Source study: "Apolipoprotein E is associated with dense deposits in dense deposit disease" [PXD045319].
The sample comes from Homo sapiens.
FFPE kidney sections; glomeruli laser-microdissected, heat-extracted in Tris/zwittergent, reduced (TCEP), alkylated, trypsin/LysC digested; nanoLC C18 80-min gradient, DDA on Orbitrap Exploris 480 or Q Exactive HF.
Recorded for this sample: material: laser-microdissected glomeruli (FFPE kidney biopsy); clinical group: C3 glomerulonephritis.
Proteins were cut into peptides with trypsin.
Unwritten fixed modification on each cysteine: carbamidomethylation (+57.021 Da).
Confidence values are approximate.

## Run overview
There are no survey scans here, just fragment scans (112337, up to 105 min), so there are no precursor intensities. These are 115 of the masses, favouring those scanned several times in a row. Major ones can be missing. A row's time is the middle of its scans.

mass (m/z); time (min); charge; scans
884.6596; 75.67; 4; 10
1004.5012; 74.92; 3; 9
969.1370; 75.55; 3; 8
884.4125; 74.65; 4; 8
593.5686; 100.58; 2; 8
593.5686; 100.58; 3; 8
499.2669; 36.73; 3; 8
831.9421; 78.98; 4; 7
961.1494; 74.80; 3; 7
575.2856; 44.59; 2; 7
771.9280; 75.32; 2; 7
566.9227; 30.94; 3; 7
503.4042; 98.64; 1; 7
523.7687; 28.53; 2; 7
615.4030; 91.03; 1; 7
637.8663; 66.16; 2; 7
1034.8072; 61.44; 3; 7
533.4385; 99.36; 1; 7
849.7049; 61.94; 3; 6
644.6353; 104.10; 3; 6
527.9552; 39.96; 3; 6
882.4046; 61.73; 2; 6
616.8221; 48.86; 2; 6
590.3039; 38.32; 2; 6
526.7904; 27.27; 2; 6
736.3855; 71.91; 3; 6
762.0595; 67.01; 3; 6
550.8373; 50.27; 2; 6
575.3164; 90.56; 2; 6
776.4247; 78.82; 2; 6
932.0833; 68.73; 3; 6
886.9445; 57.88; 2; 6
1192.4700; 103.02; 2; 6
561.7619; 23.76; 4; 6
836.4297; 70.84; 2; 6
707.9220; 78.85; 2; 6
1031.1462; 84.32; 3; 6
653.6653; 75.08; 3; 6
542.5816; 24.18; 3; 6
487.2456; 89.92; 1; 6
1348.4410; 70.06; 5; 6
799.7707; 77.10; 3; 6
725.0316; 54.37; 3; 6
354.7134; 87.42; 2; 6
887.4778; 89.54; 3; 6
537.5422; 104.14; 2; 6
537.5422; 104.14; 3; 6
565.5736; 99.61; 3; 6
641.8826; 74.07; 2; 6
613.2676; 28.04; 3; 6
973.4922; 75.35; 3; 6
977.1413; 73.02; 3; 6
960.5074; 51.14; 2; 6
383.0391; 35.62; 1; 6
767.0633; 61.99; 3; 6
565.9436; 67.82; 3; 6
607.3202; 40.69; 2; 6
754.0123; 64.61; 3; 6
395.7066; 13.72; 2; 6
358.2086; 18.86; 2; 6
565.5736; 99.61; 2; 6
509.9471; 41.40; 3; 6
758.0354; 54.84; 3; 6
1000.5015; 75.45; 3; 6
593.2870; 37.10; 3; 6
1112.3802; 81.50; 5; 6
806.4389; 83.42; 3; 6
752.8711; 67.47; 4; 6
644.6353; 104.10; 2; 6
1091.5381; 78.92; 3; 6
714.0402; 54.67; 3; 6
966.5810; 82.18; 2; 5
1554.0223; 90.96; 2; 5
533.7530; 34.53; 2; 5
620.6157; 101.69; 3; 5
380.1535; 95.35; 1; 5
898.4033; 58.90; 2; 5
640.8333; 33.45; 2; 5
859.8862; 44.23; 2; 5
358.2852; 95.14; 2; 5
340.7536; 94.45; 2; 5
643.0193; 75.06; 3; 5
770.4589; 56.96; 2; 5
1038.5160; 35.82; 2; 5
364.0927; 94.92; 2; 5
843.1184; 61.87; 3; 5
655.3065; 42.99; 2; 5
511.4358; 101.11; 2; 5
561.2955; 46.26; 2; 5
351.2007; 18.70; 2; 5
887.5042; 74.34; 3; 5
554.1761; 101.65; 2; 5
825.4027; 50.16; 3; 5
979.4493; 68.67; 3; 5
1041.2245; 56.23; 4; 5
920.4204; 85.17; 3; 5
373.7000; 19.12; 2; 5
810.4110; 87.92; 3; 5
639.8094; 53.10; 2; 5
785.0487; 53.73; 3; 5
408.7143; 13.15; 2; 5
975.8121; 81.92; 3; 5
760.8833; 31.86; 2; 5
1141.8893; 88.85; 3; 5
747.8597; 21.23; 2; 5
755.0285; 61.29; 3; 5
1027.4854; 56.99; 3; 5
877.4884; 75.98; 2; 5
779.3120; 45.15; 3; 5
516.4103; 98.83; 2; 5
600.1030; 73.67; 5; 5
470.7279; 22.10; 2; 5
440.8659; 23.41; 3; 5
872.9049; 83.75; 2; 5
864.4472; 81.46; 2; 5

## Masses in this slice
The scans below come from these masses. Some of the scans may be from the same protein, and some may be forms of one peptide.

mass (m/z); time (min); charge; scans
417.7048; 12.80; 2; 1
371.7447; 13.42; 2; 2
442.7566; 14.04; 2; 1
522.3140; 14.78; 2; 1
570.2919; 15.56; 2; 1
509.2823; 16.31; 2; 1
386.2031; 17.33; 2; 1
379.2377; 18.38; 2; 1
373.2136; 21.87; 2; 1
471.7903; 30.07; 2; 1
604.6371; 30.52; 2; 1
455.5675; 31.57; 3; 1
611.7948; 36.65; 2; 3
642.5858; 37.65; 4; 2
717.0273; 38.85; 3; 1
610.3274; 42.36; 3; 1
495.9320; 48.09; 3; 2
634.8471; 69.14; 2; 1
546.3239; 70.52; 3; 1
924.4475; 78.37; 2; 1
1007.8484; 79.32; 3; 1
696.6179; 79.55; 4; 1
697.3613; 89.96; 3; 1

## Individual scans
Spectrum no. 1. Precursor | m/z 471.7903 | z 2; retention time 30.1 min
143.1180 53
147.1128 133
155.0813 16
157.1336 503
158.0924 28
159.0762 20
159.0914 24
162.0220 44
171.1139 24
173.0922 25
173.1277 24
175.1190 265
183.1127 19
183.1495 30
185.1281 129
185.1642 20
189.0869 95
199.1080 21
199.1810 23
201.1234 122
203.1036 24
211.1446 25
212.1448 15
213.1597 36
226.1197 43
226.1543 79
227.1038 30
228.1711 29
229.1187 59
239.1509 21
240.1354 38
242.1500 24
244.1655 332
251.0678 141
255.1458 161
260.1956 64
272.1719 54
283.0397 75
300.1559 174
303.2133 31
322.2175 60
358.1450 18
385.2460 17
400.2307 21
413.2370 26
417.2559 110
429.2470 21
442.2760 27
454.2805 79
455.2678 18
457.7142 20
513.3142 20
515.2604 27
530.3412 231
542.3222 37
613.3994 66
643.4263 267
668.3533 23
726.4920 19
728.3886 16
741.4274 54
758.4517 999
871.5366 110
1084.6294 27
Fragment annotation: 175.1190 = y1 | 303.2133 = y2 | 417.2559 = y3 | 530.3412 = y4 | 643.4263 = y5 | 322.2175 = y5^2+ | 758.4517 = y6 | 871.5366 = y7 | 185.1281 = b2 | 300.1559 = b3 | 413.2370 = b4 | 158.0924 = y1-NH3 | 400.2307 = y3-NH3 | 513.3142 = y4-NH3 | 741.4274 = y6-NH3 | 157.1336 = a2 | 385.2460 = a4 | 201.1234 = LD-CO internal | 229.1187 = LD internal
Potential peptides:
#1 ALDLINKR (confident)
From: Histidine-rich glycoprotein (HRG, P04196)

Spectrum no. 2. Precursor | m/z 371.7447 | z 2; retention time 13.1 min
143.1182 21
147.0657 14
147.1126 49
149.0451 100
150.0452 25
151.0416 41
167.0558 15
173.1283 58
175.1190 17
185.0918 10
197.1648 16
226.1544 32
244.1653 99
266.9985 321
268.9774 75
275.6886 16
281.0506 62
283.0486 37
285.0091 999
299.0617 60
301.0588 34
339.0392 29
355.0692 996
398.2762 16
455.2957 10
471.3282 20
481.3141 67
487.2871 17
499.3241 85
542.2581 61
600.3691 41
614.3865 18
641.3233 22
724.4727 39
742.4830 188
Fragment annotation: 147.1126 = y1 | 244.1653 = y2 | 614.3865 = y6 | 499.3241 = b5 | 226.1544 = y2-H2O | 481.3141 = b5-H2O | 471.3282 = a5 | 742.4830 = p
Potential peptides:
#1 KLAVSPK (probable)
From: Beta-1,4-N-acetylgalactosaminyltransferase 3 (B4GALNT3, Q6L9W6) (or a close relative)

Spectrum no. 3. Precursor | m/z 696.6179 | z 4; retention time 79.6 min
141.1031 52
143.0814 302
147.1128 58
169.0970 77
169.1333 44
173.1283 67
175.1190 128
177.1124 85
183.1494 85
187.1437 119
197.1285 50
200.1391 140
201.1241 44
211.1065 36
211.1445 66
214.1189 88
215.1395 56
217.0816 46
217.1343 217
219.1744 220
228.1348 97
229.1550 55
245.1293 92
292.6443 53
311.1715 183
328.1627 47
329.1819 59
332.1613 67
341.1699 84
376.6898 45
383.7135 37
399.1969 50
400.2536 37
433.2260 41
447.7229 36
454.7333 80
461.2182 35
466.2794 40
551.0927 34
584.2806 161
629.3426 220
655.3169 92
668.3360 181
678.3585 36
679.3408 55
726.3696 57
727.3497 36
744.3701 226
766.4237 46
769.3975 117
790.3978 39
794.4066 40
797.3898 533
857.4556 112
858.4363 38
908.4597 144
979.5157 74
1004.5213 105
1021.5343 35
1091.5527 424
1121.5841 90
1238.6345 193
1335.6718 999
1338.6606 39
Fragment annotation: 147.1128 = y1 | 744.3701 = y5 | 857.4556 = y6 | 1004.5213 = y7 | 1091.5527 = y8 | 1335.6718 = y10 | 668.3360 = y10^2+ | 143.0814 = b2 | 214.1189 = b3 | 311.1715 = b4 | 797.3898 = b8 | 399.1969 = b8^2+ | 447.7229 = b9^2+ | 1121.5841 = b11 | 769.3975 = a8 | 141.1031 = AP-CO internal | 169.0970 = AP internal | 183.1494 = PL-CO internal | 187.1437 = IT-CO internal | 197.1285 = IT-H2O internal | 200.1391 = LN-CO internal | 211.1445 = PL internal | 215.1395 = IT internal | 217.1343 = PF-CO internal | 228.1348 = LN internal | 245.1293 = PF internal | 329.1819 = NIT internal | 332.1613 = PFS internal | 584.2806 = PDRTN internal
Potential peptides:
#1 AAAPDRTNPLNITLPFSFIDYYK(fo)K (probable)
From: Heat shock 70 kDa protein 12A (HSPA12A, O43301)

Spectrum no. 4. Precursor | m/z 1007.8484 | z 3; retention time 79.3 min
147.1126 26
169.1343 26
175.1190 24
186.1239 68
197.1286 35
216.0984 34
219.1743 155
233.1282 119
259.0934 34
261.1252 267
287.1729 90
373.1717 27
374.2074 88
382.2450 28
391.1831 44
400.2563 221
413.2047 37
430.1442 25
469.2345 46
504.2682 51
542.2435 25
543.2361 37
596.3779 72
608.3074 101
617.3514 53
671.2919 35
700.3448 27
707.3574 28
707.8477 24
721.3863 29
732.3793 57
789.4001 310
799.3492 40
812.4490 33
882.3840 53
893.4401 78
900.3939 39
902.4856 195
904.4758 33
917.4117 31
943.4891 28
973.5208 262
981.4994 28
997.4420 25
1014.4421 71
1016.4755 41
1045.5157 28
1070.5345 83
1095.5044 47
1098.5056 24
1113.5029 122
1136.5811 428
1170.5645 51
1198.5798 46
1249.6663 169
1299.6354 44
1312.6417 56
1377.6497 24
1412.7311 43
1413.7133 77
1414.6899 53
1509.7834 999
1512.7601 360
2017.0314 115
Fragment annotation: 147.1126 = y1 | 391.1831 = y3 | 504.2682 = y4 | 617.3514 = y5 | 732.3793 = y6 | 789.4001 = y7 | 902.4856 = y8 | 973.5208 = y9 | 1136.5811 = y10 | 1249.6663 = y11 | 1412.7311 = y12 | 1509.7834 = y13 | 287.1729 = b3 | 400.2563 = b4 | 596.3779 = b6 | 812.4490 = b8 | 1070.5345 = b10 | 1198.5798 = b11 | 1299.6354 = b12 | 707.3574 = b13^2+ | 1512.7601 = b14 | 943.4891 = b17^2+ | 373.1717 = y3-H2O | 382.2450 = b4-H2O | 169.1343 = PV-CO internal | 186.1239 = GK internal | 197.1286 = PV internal | 216.0984 = TN internal | 233.1282 = PY-CO internal | 259.0934 = EE internal | 261.1252 = PY internal | 374.2074 = PYI internal | 413.2047 = PVTD internal | 542.2435 = PVTDE internal | 608.3074 = PYIYA internal | 671.2919 = PVTDEE internal
Potential peptides:
#1 TGKIPVTDEEQTNVPYIYAIGDILEDK (confident)
From: Thioredoxin reductase 1, cytoplasmic (TXNRD1, Q16881)

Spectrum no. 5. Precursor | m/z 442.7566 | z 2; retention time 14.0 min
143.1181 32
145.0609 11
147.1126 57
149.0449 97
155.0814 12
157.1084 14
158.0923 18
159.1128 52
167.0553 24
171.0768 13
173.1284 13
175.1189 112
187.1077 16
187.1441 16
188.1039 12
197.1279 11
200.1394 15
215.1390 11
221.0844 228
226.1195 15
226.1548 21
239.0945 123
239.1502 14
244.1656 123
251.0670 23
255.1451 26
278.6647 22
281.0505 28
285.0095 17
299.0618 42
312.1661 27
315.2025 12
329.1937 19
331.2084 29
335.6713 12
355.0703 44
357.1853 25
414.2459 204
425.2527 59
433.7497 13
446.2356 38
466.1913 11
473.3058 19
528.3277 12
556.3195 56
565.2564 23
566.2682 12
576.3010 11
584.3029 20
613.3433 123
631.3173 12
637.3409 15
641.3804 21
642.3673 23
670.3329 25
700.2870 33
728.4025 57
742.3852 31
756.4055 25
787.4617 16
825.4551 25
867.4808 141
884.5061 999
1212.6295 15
Fragment annotation: 175.1189 = y1 | 329.1937 = y3 | 641.3804 = y6 | 728.4025 = y7 | 556.3195 = b5 | 278.6647 = b5^2+ | 613.3433 = b6 | 157.1084 = y1-H2O | 158.0923 = y1-NH3 | 255.1451 = y2-NH3 | 312.1661 = y3-NH3 | 425.2527 = y4-NH3 | 528.3277 = a5 | 433.7497 = p-H2O^2+ | 884.5061 = p
Potential peptides:
#1 RSAQLGPR (confident)
From: Immunoglobulin-like domain-containing receptor 2 (ILDR2, Q71H61)

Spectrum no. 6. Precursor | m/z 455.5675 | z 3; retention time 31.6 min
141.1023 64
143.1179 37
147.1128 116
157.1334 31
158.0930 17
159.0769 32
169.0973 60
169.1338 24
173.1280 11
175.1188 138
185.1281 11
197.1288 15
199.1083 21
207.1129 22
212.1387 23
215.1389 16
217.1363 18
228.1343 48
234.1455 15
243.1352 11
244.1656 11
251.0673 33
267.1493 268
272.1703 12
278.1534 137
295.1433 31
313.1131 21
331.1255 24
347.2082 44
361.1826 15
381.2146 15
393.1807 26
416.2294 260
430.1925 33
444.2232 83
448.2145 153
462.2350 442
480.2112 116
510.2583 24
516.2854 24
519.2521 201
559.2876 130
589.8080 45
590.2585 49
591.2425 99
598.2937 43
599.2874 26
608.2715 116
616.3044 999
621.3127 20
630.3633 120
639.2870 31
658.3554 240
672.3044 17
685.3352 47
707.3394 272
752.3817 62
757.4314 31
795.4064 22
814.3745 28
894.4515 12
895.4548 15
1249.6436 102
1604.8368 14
Fragment annotation: 147.1128 = y1 | 278.1534 = y2 | 393.1807 = y3 | 480.2112 = y4 | 608.2715 = y5 | 707.3394 = y6 | 347.2082 = b3 | 462.2350 = b4 | 559.2876 = b5 | 658.3554 = b6 | 757.4314 = b7 | 590.2585 = y5-H2O | 591.2425 = y5-NH3 | 444.2232 = b4-H2O | 630.3633 = a6 | 313.1131 = QSD-H2O internal | 331.1255 = QSD internal | 430.1925 = VQSD internal
Potential peptides:
#1 K(me)FGDPVVQSDMK (probable)
From: Heat shock 70 kDa protein 1A (HSPA1A, P0DMV8)

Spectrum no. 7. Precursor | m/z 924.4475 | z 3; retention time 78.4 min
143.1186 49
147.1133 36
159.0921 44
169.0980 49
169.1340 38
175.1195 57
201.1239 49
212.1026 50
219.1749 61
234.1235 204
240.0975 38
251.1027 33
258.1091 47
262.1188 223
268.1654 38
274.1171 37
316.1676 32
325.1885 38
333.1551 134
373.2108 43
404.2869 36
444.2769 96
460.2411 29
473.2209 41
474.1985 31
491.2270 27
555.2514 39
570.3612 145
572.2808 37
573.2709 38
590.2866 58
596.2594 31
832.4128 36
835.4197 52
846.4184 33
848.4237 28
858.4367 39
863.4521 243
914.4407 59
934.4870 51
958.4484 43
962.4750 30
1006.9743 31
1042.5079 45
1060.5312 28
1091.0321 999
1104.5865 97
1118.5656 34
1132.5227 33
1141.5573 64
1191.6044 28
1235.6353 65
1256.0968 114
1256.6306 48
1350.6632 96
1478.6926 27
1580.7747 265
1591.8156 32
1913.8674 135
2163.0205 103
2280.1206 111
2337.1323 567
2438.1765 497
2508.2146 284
Fragment annotation: 175.1195 = y1 | 863.4521 = y7 | 1580.7747 = y14 | 848.4237 = y15^2+ | 1913.8674 = y17 | 1006.9743 = y18^2+ | 1042.5079 = y19^2+ | 1091.0321 = y20^2+ | 2280.1206 = y21 | 2337.1323 = y22 | 2438.1765 = y23 | 262.1188 = b2 | 333.1551 = b3 | 491.2270 = b5 | 590.2866 = b6 | 846.4184 = y7-NH3 | 2163.0205 = y20-H2O | 473.2209 = b5-H2O | 474.1985 = b5-NH3 | 572.2808 = b6-H2O | 573.2709 = b6-NH3 | 234.1235 = a2 | 169.0980 = PA internal | 251.1027 = SY internal | 268.1654 = VPA internal | 325.1885 = GVPA internal
Potential peptides:
#1 NFATGVPAVSMDELAAFADSYGQRPR as its M+1 isotope (probable)
From: Immunoglobulin-like domain-containing receptor 2 (ILDR2, Q71H61)

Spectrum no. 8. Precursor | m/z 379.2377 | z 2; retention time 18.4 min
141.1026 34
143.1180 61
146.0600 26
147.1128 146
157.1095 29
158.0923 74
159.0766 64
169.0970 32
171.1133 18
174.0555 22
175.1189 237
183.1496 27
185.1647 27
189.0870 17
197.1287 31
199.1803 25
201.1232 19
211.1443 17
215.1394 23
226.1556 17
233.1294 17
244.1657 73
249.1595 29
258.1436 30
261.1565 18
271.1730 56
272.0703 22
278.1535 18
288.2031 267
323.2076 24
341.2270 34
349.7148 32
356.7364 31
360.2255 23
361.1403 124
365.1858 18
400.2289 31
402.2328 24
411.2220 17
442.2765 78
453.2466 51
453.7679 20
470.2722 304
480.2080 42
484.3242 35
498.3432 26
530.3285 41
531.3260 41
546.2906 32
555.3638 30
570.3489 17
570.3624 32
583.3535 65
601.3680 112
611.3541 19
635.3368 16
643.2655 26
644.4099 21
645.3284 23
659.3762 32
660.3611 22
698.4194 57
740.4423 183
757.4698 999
Fragment annotation: 147.1128 = y1 | 244.1657 = y2 | 402.2328 = y4 | 530.3285 = y5 | 601.3680 = y6 | 611.3541 = b6 | 226.1556 = y2-H2O | 583.3535 = y6-H2O | 757.4698 = p
Potential peptides:
#1 RAKGTPK (probable)
From: Solute carrier organic anion transporter family member 6A1 (SLCO6A1, Q86UG4)

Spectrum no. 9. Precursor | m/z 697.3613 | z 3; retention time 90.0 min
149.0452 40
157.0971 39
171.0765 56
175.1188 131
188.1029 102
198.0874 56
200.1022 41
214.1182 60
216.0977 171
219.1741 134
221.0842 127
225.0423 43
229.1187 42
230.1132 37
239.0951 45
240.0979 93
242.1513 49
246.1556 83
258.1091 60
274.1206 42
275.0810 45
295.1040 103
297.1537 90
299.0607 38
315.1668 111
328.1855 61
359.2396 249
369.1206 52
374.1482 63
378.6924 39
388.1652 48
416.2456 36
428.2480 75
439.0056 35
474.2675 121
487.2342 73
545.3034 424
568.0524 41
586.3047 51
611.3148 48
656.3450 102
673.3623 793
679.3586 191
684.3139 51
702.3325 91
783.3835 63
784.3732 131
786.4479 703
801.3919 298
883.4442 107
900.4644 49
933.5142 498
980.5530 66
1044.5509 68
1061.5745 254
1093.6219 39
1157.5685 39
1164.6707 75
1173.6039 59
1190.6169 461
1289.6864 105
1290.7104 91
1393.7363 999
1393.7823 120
Fragment annotation: 175.1188 = y1 | 246.1556 = y2 | 359.2396 = y3 | 474.2675 = y4 | 545.3034 = y5 | 673.3623 = y6 | 786.4479 = y7 | 933.5142 = y8 | 1061.5745 = y9 | 1190.6169 = y10 | 1289.6864 = y11 | 216.0977 = b2 | 315.1668 = b3 | 428.2480 = b4 | 801.3919 = b7 | 900.4644 = b8 | 1157.5685 = b10 | 1044.5509 = y9-NH3 | 198.0874 = b2-H2O | 297.1537 = b3-H2O | 684.3139 = b6-H2O | 783.3835 = b7-H2O | 784.3732 = b7-NH3 | 188.1029 = a2 | 200.1022 = QA internal | 214.1182 = NV internal | 229.1187 = VE internal | 230.1132 = EQ-CO internal | 240.0979 = EQ-H2O internal | 242.1513 = LQ internal | 258.1091 = EQ internal | 274.1206 = LC internal | 275.0810 = CN internal | 328.1855 = VVE internal | 374.1482 = CNV internal | 388.1652 = LCN internal | 487.2342 = VLCN internal
Potential peptides:
#1 NTVLCNVVEQFLQADLAR (confident)
From: E3 ubiquitin/ISG15 ligase TRIM25 (TRIM25, Q14258)

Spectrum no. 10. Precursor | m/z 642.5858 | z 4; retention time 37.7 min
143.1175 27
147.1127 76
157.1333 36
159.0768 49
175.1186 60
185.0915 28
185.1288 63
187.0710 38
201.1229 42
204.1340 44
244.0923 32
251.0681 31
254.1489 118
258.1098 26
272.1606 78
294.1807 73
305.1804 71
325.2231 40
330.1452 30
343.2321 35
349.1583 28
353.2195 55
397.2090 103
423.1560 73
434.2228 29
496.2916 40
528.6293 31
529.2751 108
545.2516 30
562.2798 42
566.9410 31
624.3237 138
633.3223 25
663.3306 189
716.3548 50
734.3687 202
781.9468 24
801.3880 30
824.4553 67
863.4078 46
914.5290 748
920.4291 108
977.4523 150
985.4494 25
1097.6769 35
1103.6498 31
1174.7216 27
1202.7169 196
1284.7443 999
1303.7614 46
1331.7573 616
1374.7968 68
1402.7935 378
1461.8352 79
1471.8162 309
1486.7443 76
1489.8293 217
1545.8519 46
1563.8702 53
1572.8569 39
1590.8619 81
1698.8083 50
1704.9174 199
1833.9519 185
Fragment annotation: 147.1127 = y1 | 204.1340 = y2 | 305.1804 = y3 | 434.2228 = y4 | 562.2798 = y5 | 663.3306 = y6 | 734.3687 = y7 | 863.4078 = y8 | 920.4291 = y9 | 977.4523 = y10 | 1103.6498 = b10 | 1202.7169 = b11 | 1331.7573 = b12 | 1402.7935 = b13 | 1489.8293 = b14 | 1590.8619 = b15 | 824.4553 = b16^2+ | 1704.9174 = b17 | 1833.9519 = b18 | 545.2516 = y5-NH3 | 716.3548 = y7-H2O | 175.1186 = b3-H2O^2+ | 1471.8162 = b14-H2O | 1572.8569 = b15-H2O | 1174.7216 = a11 | 1303.7614 = a12 | 1374.7968 = a13 | 1461.8352 = a14 | 159.0768 = AS internal | 187.0710 = GE internal | 244.0923 = GGE internal | 258.1098 = QE internal | 397.2090 = PAVE internal
Potential peptides:
#1 RPLPFAPRPAVEASTGGEATQETGK (confident)
From: 182 kDa tankyrase-1-binding protein (TNKS1BP1, Q9C0C2)

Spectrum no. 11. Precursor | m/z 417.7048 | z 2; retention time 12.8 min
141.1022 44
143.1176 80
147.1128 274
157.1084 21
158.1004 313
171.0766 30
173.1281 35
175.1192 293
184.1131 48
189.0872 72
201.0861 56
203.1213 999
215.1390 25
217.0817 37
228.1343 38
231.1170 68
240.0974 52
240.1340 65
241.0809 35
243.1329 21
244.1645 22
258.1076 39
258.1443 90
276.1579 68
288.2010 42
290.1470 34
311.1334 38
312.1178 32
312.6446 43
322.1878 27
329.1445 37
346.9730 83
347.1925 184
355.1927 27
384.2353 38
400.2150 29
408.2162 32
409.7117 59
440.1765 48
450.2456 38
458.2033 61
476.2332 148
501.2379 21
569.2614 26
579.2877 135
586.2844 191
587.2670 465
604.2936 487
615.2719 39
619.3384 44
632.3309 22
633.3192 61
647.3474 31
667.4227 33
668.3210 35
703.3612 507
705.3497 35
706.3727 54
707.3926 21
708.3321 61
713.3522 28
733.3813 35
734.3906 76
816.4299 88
Fragment annotation: 147.1128 = y1 | 276.1579 = y2 | 347.1925 = y3 | 476.2332 = y4 | 604.2936 = y5 | 703.3612 = y6 | 231.1170 = b2 | 258.1443 = y2-H2O | 586.2844 = y5-H2O | 587.2670 = y5-NH3 | 203.1213 = a2 | 201.0861 = EA internal | 228.1343 = VQ internal | 240.0974 = QE-H2O internal | 258.1076 = QE internal | 311.1334 = QEA-H2O internal | 329.1445 = QEA internal
Potential peptides:
#1 MVQEAEK (confident)
From: Heat shock 70 kDa protein 1A (HSPA1A, P0DMV8) (or a close relative)

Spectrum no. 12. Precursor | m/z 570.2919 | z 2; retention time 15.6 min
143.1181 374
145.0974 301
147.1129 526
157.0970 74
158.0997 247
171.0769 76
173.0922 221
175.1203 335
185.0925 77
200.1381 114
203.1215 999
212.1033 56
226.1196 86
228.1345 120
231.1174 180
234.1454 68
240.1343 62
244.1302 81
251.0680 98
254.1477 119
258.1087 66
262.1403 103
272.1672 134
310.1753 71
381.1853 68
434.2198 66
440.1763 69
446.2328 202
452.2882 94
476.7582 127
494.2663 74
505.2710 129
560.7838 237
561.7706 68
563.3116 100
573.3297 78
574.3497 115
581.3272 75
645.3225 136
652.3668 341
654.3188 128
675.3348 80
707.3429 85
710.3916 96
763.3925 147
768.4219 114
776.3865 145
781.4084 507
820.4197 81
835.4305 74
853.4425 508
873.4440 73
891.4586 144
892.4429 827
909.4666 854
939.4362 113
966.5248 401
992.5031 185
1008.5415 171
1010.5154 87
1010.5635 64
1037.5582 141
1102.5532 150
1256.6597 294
Compared with scan 11, the neutral mass is about 305.17 Da heavier. The peaks in common include scan 11's b2 and y1. Shifted by that mass: that scan's y2 to 581.3272 (y4 here), y3 to 652.3668 (y5 here), y4 to 781.4084 (y6 here), y5 to 909.4666 (y7 here), y6 to 1008.5415 (y8 here).
Fragment annotation: 147.1129 = y1 | 310.1753 = y2 | 452.2882 = y3 | 581.3272 = y4 | 652.3668 = y5 | 781.4084 = y6 | 909.4666 = y7 | 1008.5415 = y8 | 231.1174 = b2 | 563.3116 = y4-H2O | 763.3925 = y6-H2O | 891.4586 = y7-H2O | 892.4429 = y7-NH3 | 446.2328 = y7-H2O^2+ | 203.1215 = a2 | 561.7706 = p-NH3^2+ | 200.1381 = VQ-CO internal | 228.1345 = VQ internal | 258.1087 = QE internal
Potential peptides:
#1 MVQEAEK(me)YK (probable)
From: Heat shock 70 kDa protein 1A (HSPA1A, P0DMV8) (or a close relative)

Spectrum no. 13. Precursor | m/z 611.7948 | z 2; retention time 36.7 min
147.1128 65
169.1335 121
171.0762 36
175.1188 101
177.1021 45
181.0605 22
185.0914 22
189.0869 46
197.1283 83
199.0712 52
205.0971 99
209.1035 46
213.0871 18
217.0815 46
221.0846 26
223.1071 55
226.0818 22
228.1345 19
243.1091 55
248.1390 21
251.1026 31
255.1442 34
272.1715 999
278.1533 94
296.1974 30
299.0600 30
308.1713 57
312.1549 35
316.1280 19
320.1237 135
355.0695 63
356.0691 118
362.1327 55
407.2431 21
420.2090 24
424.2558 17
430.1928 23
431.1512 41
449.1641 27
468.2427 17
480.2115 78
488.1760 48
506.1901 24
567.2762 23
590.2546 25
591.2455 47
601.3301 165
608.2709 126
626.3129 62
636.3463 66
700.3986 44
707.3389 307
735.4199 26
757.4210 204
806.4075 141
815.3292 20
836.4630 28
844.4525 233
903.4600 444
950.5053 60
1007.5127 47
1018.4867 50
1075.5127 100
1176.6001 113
Compared with scan 6, the neutral mass is about 142.11 Da lighter. Recurring here: that scan's y1, y2, y4, y5 and y6. Moved by the same mass: scan 6's b3 to 205.0971 (b2 here), b4 to 320.1237 (b3 here).
Fragment annotation: 147.1128 = y1 | 278.1533 = y2 | 480.2115 = y4 | 608.2709 = y5 | 707.3389 = y6 | 806.4075 = y7 | 903.4600 = y8 | 1018.4867 = y9 | 1075.5127 = y10 | 205.0971 = b2 | 320.1237 = b3 | 590.2546 = y5-H2O | 591.2455 = y5-NH3 | 177.1021 = a2 | 296.1974 = PVV internal | 312.1549 = DPV internal | 424.2558 = PVVQ internal | 430.1928 = VQSD internal | 626.3129 = PVVQSD internal
Potential peptides:
#1 FGDPVVQSDMK (confident)
From: Heat shock 70 kDa protein 1A (HSPA1A, P0DMV8)

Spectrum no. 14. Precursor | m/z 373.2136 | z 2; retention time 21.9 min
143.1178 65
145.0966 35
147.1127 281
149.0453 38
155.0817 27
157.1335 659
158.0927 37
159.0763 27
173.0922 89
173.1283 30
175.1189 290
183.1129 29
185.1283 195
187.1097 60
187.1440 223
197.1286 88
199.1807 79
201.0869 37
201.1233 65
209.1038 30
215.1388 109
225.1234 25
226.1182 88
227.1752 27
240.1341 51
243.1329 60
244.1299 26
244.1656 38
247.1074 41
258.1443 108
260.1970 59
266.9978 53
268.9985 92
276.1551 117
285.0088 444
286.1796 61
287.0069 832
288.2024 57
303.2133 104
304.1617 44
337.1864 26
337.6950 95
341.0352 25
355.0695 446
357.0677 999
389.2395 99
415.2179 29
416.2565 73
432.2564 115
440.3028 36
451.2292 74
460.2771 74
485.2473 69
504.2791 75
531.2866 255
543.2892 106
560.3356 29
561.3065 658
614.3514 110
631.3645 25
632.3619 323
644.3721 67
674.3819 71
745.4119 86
Fragment annotation: 175.1189 = y1 | 288.2024 = y2 | 504.2791 = y4 | 674.3819 = y6 | 337.6950 = y6^2+ | 185.1283 = b2 | 158.0927 = y1-NH3 | 244.1299 = y4-NH3^2+ | 543.2892 = y5-H2O | 157.1335 = a2 | 240.1341 = IGS-H2O internal | 258.1443 = IGS internal
Potential peptides:
#1 AIGSQ(deam)IR (likely)
From: Coiled-coil domain-containing protein 22 (CCDC22, O60826), if the peptide is right

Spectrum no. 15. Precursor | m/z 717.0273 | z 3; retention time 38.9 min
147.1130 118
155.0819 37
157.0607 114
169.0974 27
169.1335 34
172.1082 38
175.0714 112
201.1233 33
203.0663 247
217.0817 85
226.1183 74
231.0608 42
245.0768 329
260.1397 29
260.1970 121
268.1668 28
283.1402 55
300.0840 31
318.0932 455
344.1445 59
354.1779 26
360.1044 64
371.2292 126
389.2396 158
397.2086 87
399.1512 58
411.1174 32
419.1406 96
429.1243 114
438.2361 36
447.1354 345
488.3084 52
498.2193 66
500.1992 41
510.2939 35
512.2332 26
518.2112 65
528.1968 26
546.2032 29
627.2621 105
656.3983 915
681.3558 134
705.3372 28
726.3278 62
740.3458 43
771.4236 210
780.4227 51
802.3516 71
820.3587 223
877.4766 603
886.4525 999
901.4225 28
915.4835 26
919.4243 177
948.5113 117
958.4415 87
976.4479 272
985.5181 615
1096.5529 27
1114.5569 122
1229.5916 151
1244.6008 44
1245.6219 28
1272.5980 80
Fragment annotation: 147.1130 = y1 | 438.2361 = y3 | 681.3558 = y6 | 780.4227 = y7 | 877.4766 = y8 | 948.5113 = y9 | 217.0817 = b2 | 705.3372 = b6 | 820.3587 = b7 | 919.4243 = b8 | 976.4479 = b9 | 1272.5980 = b12 | 802.3516 = b7-H2O | 901.4225 = b8-H2O | 958.4415 = b9-H2O | 1244.6008 = a12 | 268.1668 = APV internal | 283.1402 = GPQ internal | 354.1779 = GPQA internal
Potential peptides:
#1 ESGRFQDVGPQAPVGSVYQK (confident)
From: Drebrin-like protein (DBNL, Q9UJU6)
Apparently also in the isolation window: SDDEVDDPAVELK (2+), giving 203.0663 = b2 | 260.1970 = y2 | 318.0932 = b3 | 389.2396 = y3 | 447.1354 = b4 | 488.3084 = y4 | 546.2032 = b5 | 656.3983 = y6 | 771.4236 = y7 | 886.4525 = y8 | 985.5181 = y9 | 1114.5569 = y10 | 1229.5916 = y11

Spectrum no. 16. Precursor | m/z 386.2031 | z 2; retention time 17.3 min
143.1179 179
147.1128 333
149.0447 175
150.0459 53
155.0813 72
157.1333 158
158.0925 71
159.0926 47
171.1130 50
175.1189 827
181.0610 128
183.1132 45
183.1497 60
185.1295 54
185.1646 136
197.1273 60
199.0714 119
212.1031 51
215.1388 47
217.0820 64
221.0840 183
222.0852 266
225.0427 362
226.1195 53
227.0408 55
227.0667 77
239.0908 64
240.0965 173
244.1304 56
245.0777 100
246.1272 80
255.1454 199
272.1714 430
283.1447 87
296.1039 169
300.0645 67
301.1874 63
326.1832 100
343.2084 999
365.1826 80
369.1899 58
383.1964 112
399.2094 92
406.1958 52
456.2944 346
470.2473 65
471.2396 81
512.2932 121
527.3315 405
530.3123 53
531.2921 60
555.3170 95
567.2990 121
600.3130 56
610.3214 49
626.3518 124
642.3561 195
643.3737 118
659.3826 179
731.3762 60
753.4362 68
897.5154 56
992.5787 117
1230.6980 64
Fragment annotation: 175.1189 = y1 | 272.1714 = y2 | 343.2084 = y3 | 456.2944 = y4 | 527.3315 = y5 | 642.3561 = y6 | 245.0777 = b2 | 158.0925 = y1-NH3 | 255.1454 = y2-NH3 | 326.1832 = y3-NH3 | 227.0667 = b2-H2O | 217.0820 = a2 | 157.1333 = AI-CO internal | 185.1295 = AI internal
Potential peptides:
#1 EDAIAPR (confident)
From: Endothelial cell-selective adhesion molecule (ESAM, Q96AP7)

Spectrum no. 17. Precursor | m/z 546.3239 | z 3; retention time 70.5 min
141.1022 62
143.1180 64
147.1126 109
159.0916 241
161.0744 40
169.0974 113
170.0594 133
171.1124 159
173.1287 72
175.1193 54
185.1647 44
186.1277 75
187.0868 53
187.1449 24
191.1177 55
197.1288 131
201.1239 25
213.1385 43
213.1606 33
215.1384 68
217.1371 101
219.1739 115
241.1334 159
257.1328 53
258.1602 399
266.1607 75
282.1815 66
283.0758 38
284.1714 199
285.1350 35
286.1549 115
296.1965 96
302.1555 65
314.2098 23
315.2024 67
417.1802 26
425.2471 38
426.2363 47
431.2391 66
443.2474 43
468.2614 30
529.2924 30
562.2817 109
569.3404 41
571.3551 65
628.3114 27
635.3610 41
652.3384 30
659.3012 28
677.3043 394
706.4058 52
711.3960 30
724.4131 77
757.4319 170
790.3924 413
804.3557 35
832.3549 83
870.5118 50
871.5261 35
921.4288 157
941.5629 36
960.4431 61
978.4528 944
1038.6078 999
Fragment annotation: 147.1126 = y1 | 315.2024 = y3 | 571.3551 = y5 | 757.4319 = y6 | 870.5118 = y7 | 941.5629 = y8 | 1038.6078 = y9 | 569.3404 = y10^2+ | 286.1549 = b2 | 201.1239 = y2-NH3 | 425.2471 = y4-H2O | 426.2363 = y4-NH3 | 258.1602 = a2 | 282.1815 = PAI internal | 296.1965 = VIT-H2O internal | 314.2098 = VIT internal | 468.2614 = PAIW internal | 724.4131 = PAIWKQ internal | 159.0916 = imm W
Potential peptides:
#1 WVITVPAIWKQPAK (possible)
#2 WVLTVPAIWKQPAK (possible)
Leucine and isoleucine cannot be told apart here.
From: Heat shock 70 kDa protein 12A (HSPA12A, O43301) (or a close relative)

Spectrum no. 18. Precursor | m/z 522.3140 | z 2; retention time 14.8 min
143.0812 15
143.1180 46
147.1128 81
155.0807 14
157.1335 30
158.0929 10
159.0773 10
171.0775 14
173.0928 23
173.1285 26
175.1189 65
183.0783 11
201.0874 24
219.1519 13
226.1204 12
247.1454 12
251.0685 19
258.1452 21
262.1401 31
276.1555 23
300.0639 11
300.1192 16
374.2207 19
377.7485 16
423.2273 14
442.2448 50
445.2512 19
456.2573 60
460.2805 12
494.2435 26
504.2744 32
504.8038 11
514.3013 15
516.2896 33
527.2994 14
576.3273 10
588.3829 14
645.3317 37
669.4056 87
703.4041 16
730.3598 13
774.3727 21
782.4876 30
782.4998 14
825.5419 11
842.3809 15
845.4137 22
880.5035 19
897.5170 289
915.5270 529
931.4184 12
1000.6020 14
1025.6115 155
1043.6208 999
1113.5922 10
Fragment annotation: 147.1128 = y1 | 262.1401 = y2 | 703.4041 = y6 | 456.2573 = b4 | 527.2994 = b5 | 669.4056 = b6 | 782.4876 = b7 | 897.5170 = b8 | 157.1335 = a2 | 1043.6208 = p
Potential peptides:
#1 ALRDAK(me)LDK (probable)
From: Heat shock 70 kDa protein 1A (HSPA1A, P0DMV8) (or a close relative)

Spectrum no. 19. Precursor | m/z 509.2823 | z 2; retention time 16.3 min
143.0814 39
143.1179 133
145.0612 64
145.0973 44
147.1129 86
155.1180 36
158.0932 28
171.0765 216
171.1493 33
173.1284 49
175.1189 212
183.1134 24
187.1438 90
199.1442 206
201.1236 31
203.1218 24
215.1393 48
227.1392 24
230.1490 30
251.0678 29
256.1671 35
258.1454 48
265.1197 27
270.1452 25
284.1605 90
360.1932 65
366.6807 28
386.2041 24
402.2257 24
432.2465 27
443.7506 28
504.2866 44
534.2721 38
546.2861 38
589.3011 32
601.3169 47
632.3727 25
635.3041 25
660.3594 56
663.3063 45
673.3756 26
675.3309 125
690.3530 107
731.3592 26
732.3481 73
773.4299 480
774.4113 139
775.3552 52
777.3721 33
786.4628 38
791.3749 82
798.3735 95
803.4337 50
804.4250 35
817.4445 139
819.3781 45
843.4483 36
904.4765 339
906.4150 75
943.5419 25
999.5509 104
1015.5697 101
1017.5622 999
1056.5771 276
Fragment annotation: 175.1189 = y1 | 546.2861 = y4 | 675.3309 = y5 | 817.4445 = y6 | 904.4765 = y7 | 201.1236 = b2 | 601.3169 = b5 | 843.4483 = b7 | 158.0932 = y1-NH3 | 183.1134 = b2-H2O | 173.1284 = a2 | 1017.5622 = p
Potential peptides:
#1 LSK(me)EEIER (probable)
From: Heat shock 70 kDa protein 1A (HSPA1A, P0DMV8) (or a close relative)

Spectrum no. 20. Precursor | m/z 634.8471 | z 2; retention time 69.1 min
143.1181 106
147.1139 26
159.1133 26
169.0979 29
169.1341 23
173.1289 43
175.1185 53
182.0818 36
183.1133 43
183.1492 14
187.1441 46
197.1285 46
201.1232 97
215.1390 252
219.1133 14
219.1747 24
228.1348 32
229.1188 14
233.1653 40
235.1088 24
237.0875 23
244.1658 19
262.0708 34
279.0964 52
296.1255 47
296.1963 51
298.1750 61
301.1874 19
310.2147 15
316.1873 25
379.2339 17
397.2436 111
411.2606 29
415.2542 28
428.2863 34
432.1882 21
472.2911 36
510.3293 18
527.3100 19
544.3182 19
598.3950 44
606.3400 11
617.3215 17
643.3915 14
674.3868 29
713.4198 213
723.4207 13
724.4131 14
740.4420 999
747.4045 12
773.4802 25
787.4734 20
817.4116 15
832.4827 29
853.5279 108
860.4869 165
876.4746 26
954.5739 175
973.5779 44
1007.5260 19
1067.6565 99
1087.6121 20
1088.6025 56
Fragment annotation: 182.0818 = y1 | 296.1255 = y2 | 428.2863 = b4 | 598.3950 = b6 | 713.4198 = b7 | 860.4869 = b8 | 973.5779 = b9 | 1087.6121 = b10 | 544.3182 = b10^2+ | 279.0964 = y2-NH3 | 169.0979 = b2-H2O | 411.2606 = b4-NH3 | 159.1133 = a2
Potential peptides:
#1 SVK(me)VGIDFLNY (possible)
From: Heat shock 70 kDa protein 12A (HSPA12A, O43301), if the peptide is right

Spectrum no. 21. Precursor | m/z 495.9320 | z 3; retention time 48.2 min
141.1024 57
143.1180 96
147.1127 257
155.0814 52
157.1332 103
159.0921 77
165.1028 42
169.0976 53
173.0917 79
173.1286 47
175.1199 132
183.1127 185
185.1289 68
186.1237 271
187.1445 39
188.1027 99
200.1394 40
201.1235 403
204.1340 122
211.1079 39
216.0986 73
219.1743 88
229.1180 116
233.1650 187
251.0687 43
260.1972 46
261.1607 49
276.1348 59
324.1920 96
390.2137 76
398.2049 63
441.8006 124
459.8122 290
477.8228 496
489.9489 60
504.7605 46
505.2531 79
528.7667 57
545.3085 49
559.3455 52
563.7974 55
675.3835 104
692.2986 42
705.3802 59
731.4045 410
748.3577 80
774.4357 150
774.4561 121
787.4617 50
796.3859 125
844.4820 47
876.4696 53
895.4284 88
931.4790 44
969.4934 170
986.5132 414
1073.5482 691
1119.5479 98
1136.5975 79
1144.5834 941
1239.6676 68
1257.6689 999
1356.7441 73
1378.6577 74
Fragment annotation: 175.1199 = y1 | 505.2531 = y4 | 774.4357 = y6 | 986.5132 = y8 | 1073.5482 = y9 | 1144.5834 = y10 | 1257.6689 = y11 | 1356.7441 = y12 | 229.1180 = b2 | 969.4934 = y8-NH3 | 528.7667 = y9-NH3^2+ | 1239.6676 = y11-H2O | 211.1079 = b2-H2O | 324.1920 = b3-H2O | 201.1235 = a2 | 157.1332 = LA-CO internal | 185.1289 = LA internal | 159.0921 = imm W
Potential peptides:
#1 EVLASPDRLWGSR (confident)
From: 182 kDa tankyrase-1-binding protein (TNKS1BP1, Q9C0C2)

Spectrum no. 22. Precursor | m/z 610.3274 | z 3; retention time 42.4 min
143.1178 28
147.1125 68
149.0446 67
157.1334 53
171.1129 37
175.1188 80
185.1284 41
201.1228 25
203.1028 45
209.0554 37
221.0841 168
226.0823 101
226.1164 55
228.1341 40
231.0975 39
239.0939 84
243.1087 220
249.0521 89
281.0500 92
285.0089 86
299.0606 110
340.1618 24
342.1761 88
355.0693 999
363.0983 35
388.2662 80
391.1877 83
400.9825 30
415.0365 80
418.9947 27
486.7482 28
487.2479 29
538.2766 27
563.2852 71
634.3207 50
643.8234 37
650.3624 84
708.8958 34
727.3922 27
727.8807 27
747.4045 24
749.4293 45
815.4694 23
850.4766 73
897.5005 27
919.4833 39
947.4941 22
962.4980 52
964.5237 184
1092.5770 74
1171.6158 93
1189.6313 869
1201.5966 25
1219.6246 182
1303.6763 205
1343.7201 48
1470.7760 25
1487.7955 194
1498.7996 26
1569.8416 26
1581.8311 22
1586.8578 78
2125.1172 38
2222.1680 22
Fragment annotation: 175.1188 = y1 | 388.2662 = y3 | 650.3624 = y5 | 749.4293 = y6 | 850.4766 = y7 | 964.5237 = y8 | 1092.5770 = y9 | 1189.6313 = y10 | 1303.6763 = y11 | 1487.7955 = y13 | 1586.8578 = y14 | 243.1087 = b2 | 342.1761 = b3 | 947.4941 = y8-NH3 | 538.2766 = y9-NH3^2+ | 1171.6158 = y10-H2O | 643.8234 = y11-NH3^2+ | 1470.7760 = y13-NH3 | 1569.8416 = y14-NH3 | 226.0823 = b2-NH3 | 143.1178 = VA-CO internal | 157.1334 = AL-CO internal | 171.1129 = VA internal | 185.1284 = AL internal | 201.1228 = TV internal | 226.1164 = PQ internal | 228.1341 = QV internal | 340.1618 = NPQ internal
Potential peptides:
#1 NQVALNPQNTVFDAK(me)R (probable)
From: Heat shock 70 kDa protein 1A (HSPA1A, P0DMV8)

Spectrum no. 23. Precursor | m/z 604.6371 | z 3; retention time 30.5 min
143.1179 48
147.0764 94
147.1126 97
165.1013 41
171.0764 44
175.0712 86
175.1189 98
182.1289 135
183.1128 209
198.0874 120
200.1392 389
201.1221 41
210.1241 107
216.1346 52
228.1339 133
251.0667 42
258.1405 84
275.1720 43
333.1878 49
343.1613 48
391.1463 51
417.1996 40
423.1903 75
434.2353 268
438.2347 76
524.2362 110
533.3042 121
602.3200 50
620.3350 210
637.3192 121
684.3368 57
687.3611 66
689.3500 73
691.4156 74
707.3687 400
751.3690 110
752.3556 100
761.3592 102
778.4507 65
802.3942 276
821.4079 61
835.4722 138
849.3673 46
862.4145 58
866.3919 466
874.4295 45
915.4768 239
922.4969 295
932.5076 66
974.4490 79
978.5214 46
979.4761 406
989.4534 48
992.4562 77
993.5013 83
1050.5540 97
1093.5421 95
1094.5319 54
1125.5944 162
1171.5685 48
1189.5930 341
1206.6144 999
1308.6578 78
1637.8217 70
Fragment annotation: 175.1189 = y1 | 333.1878 = y3 | 434.2353 = y4 | 533.3042 = y5 | 620.3350 = y6 | 707.3687 = y7 | 978.5214 = y10 | 1093.5421 = y11 | 1637.8217 = y16 | 175.0712 = b2 | 391.1463 = b4 | 992.4562 = b10 | 602.3200 = y6-H2O | 974.4490 = b10-H2O | 147.0764 = a2 | 417.1996 = SDTI internal
Potential peptides:
#1 SSDTISKN(deam)GTLSSVTSAR (confident)
From: Endothelial cell-selective adhesion molecule (ESAM, Q96AP7)

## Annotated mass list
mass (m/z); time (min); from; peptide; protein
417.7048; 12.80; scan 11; MVQEAEK; HSPA1A (or a close relative)
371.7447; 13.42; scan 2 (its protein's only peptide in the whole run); KLAVSPK; B4GALNT3 (or a close relative) (rests on one peptide)
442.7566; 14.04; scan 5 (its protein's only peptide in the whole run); RSAQLGPR; ILDR2 (rests on one peptide)
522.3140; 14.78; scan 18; ALRDAK(me)LDK; HSPA1A (or a close relative)
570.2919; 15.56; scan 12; MVQEAEK(me)YK; HSPA1A (or a close relative)
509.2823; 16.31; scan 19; LSK(me)EEIER; HSPA1A (or a close relative)
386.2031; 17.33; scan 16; EDAIAPR; ESAM
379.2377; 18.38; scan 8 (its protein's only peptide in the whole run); RAKGTPK; SLCO6A1 (rests on one peptide)
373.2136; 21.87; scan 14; AIGSQ(deam)IR (uncertain); CCDC22, if the peptide is right
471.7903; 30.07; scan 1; ALDLINKR; HRG
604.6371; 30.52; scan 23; SSDTISKN(deam)GTLSSVTSAR; ESAM
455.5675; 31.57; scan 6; K(me)FGDPVVQSDMK; HSPA1A
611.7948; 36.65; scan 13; FGDPVVQSDMK; HSPA1A
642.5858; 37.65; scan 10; RPLPFAPRPAVEASTGGEATQETGK; TNKS1BP1
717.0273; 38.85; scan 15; ESGRFQDVGPQAPVGSVYQK; DBNL
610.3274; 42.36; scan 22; NQVALNPQNTVFDAK(me)R; HSPA1A
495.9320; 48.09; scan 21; EVLASPDRLWGSR; TNKS1BP1
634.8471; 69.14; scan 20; SVK(me)VGIDFLNY (uncertain); HSPA12A, if the peptide is right
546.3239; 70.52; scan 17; WVITVPAIWKQPAK (I or L uncertain); HSPA12A (or a close relative)
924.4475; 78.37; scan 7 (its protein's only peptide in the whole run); NFATGVPAVSMDELAAFADSYGQRPR as its M+1 isotope; ILDR2 (rests on one peptide)
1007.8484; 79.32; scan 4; TGKIPVTDEEQTNVPYIYAIGDILEDK; TXNRD1
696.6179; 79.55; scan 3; AAAPDRTNPLNITLPFSFIDYYK(fo)K; HSPA12A
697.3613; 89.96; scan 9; NTVLCNVVEQFLQADLAR; TRIM25

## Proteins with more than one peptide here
- Scans 3 and 17: 2 peptides of Heat shock 70 kDa protein 12A (HSPA12A, O43301). These scans cover residues 199-212 and 392-415 of its 675 residues. 1 of the peptides could also come from a close relative. Scan 20 may belong here too.
- Scans 5 and 7: 2 peptides of Immunoglobulin-like domain-containing receptor 2 (ILDR2, Q71H61). These scans cover residues 417-442 and 554-561 of its 639 residues.
- Scans 6, 11, 12, 13, 18, 19 and 22: 7 peptides of Heat shock 70 kDa protein 1A (HSPA1A, P0DMV8). These scans cover residues 57-72, 77-88, 320-328 and 510-526 of its 641 residues. 4 of the peptides could also come from a close relative.
- Scans 10 and 21: 2 peptides of 182 kDa tankyrase-1-binding protein (TNKS1BP1, Q9C0C2). These scans cover residues 95-119 and 174-186 of its 1729 residues.
- Scans 16 and 23: 2 peptides of Endothelial cell-selective adhesion molecule (ESAM, Q96AP7). These scans cover residues 287-293 and 300-317 of its 390 residues.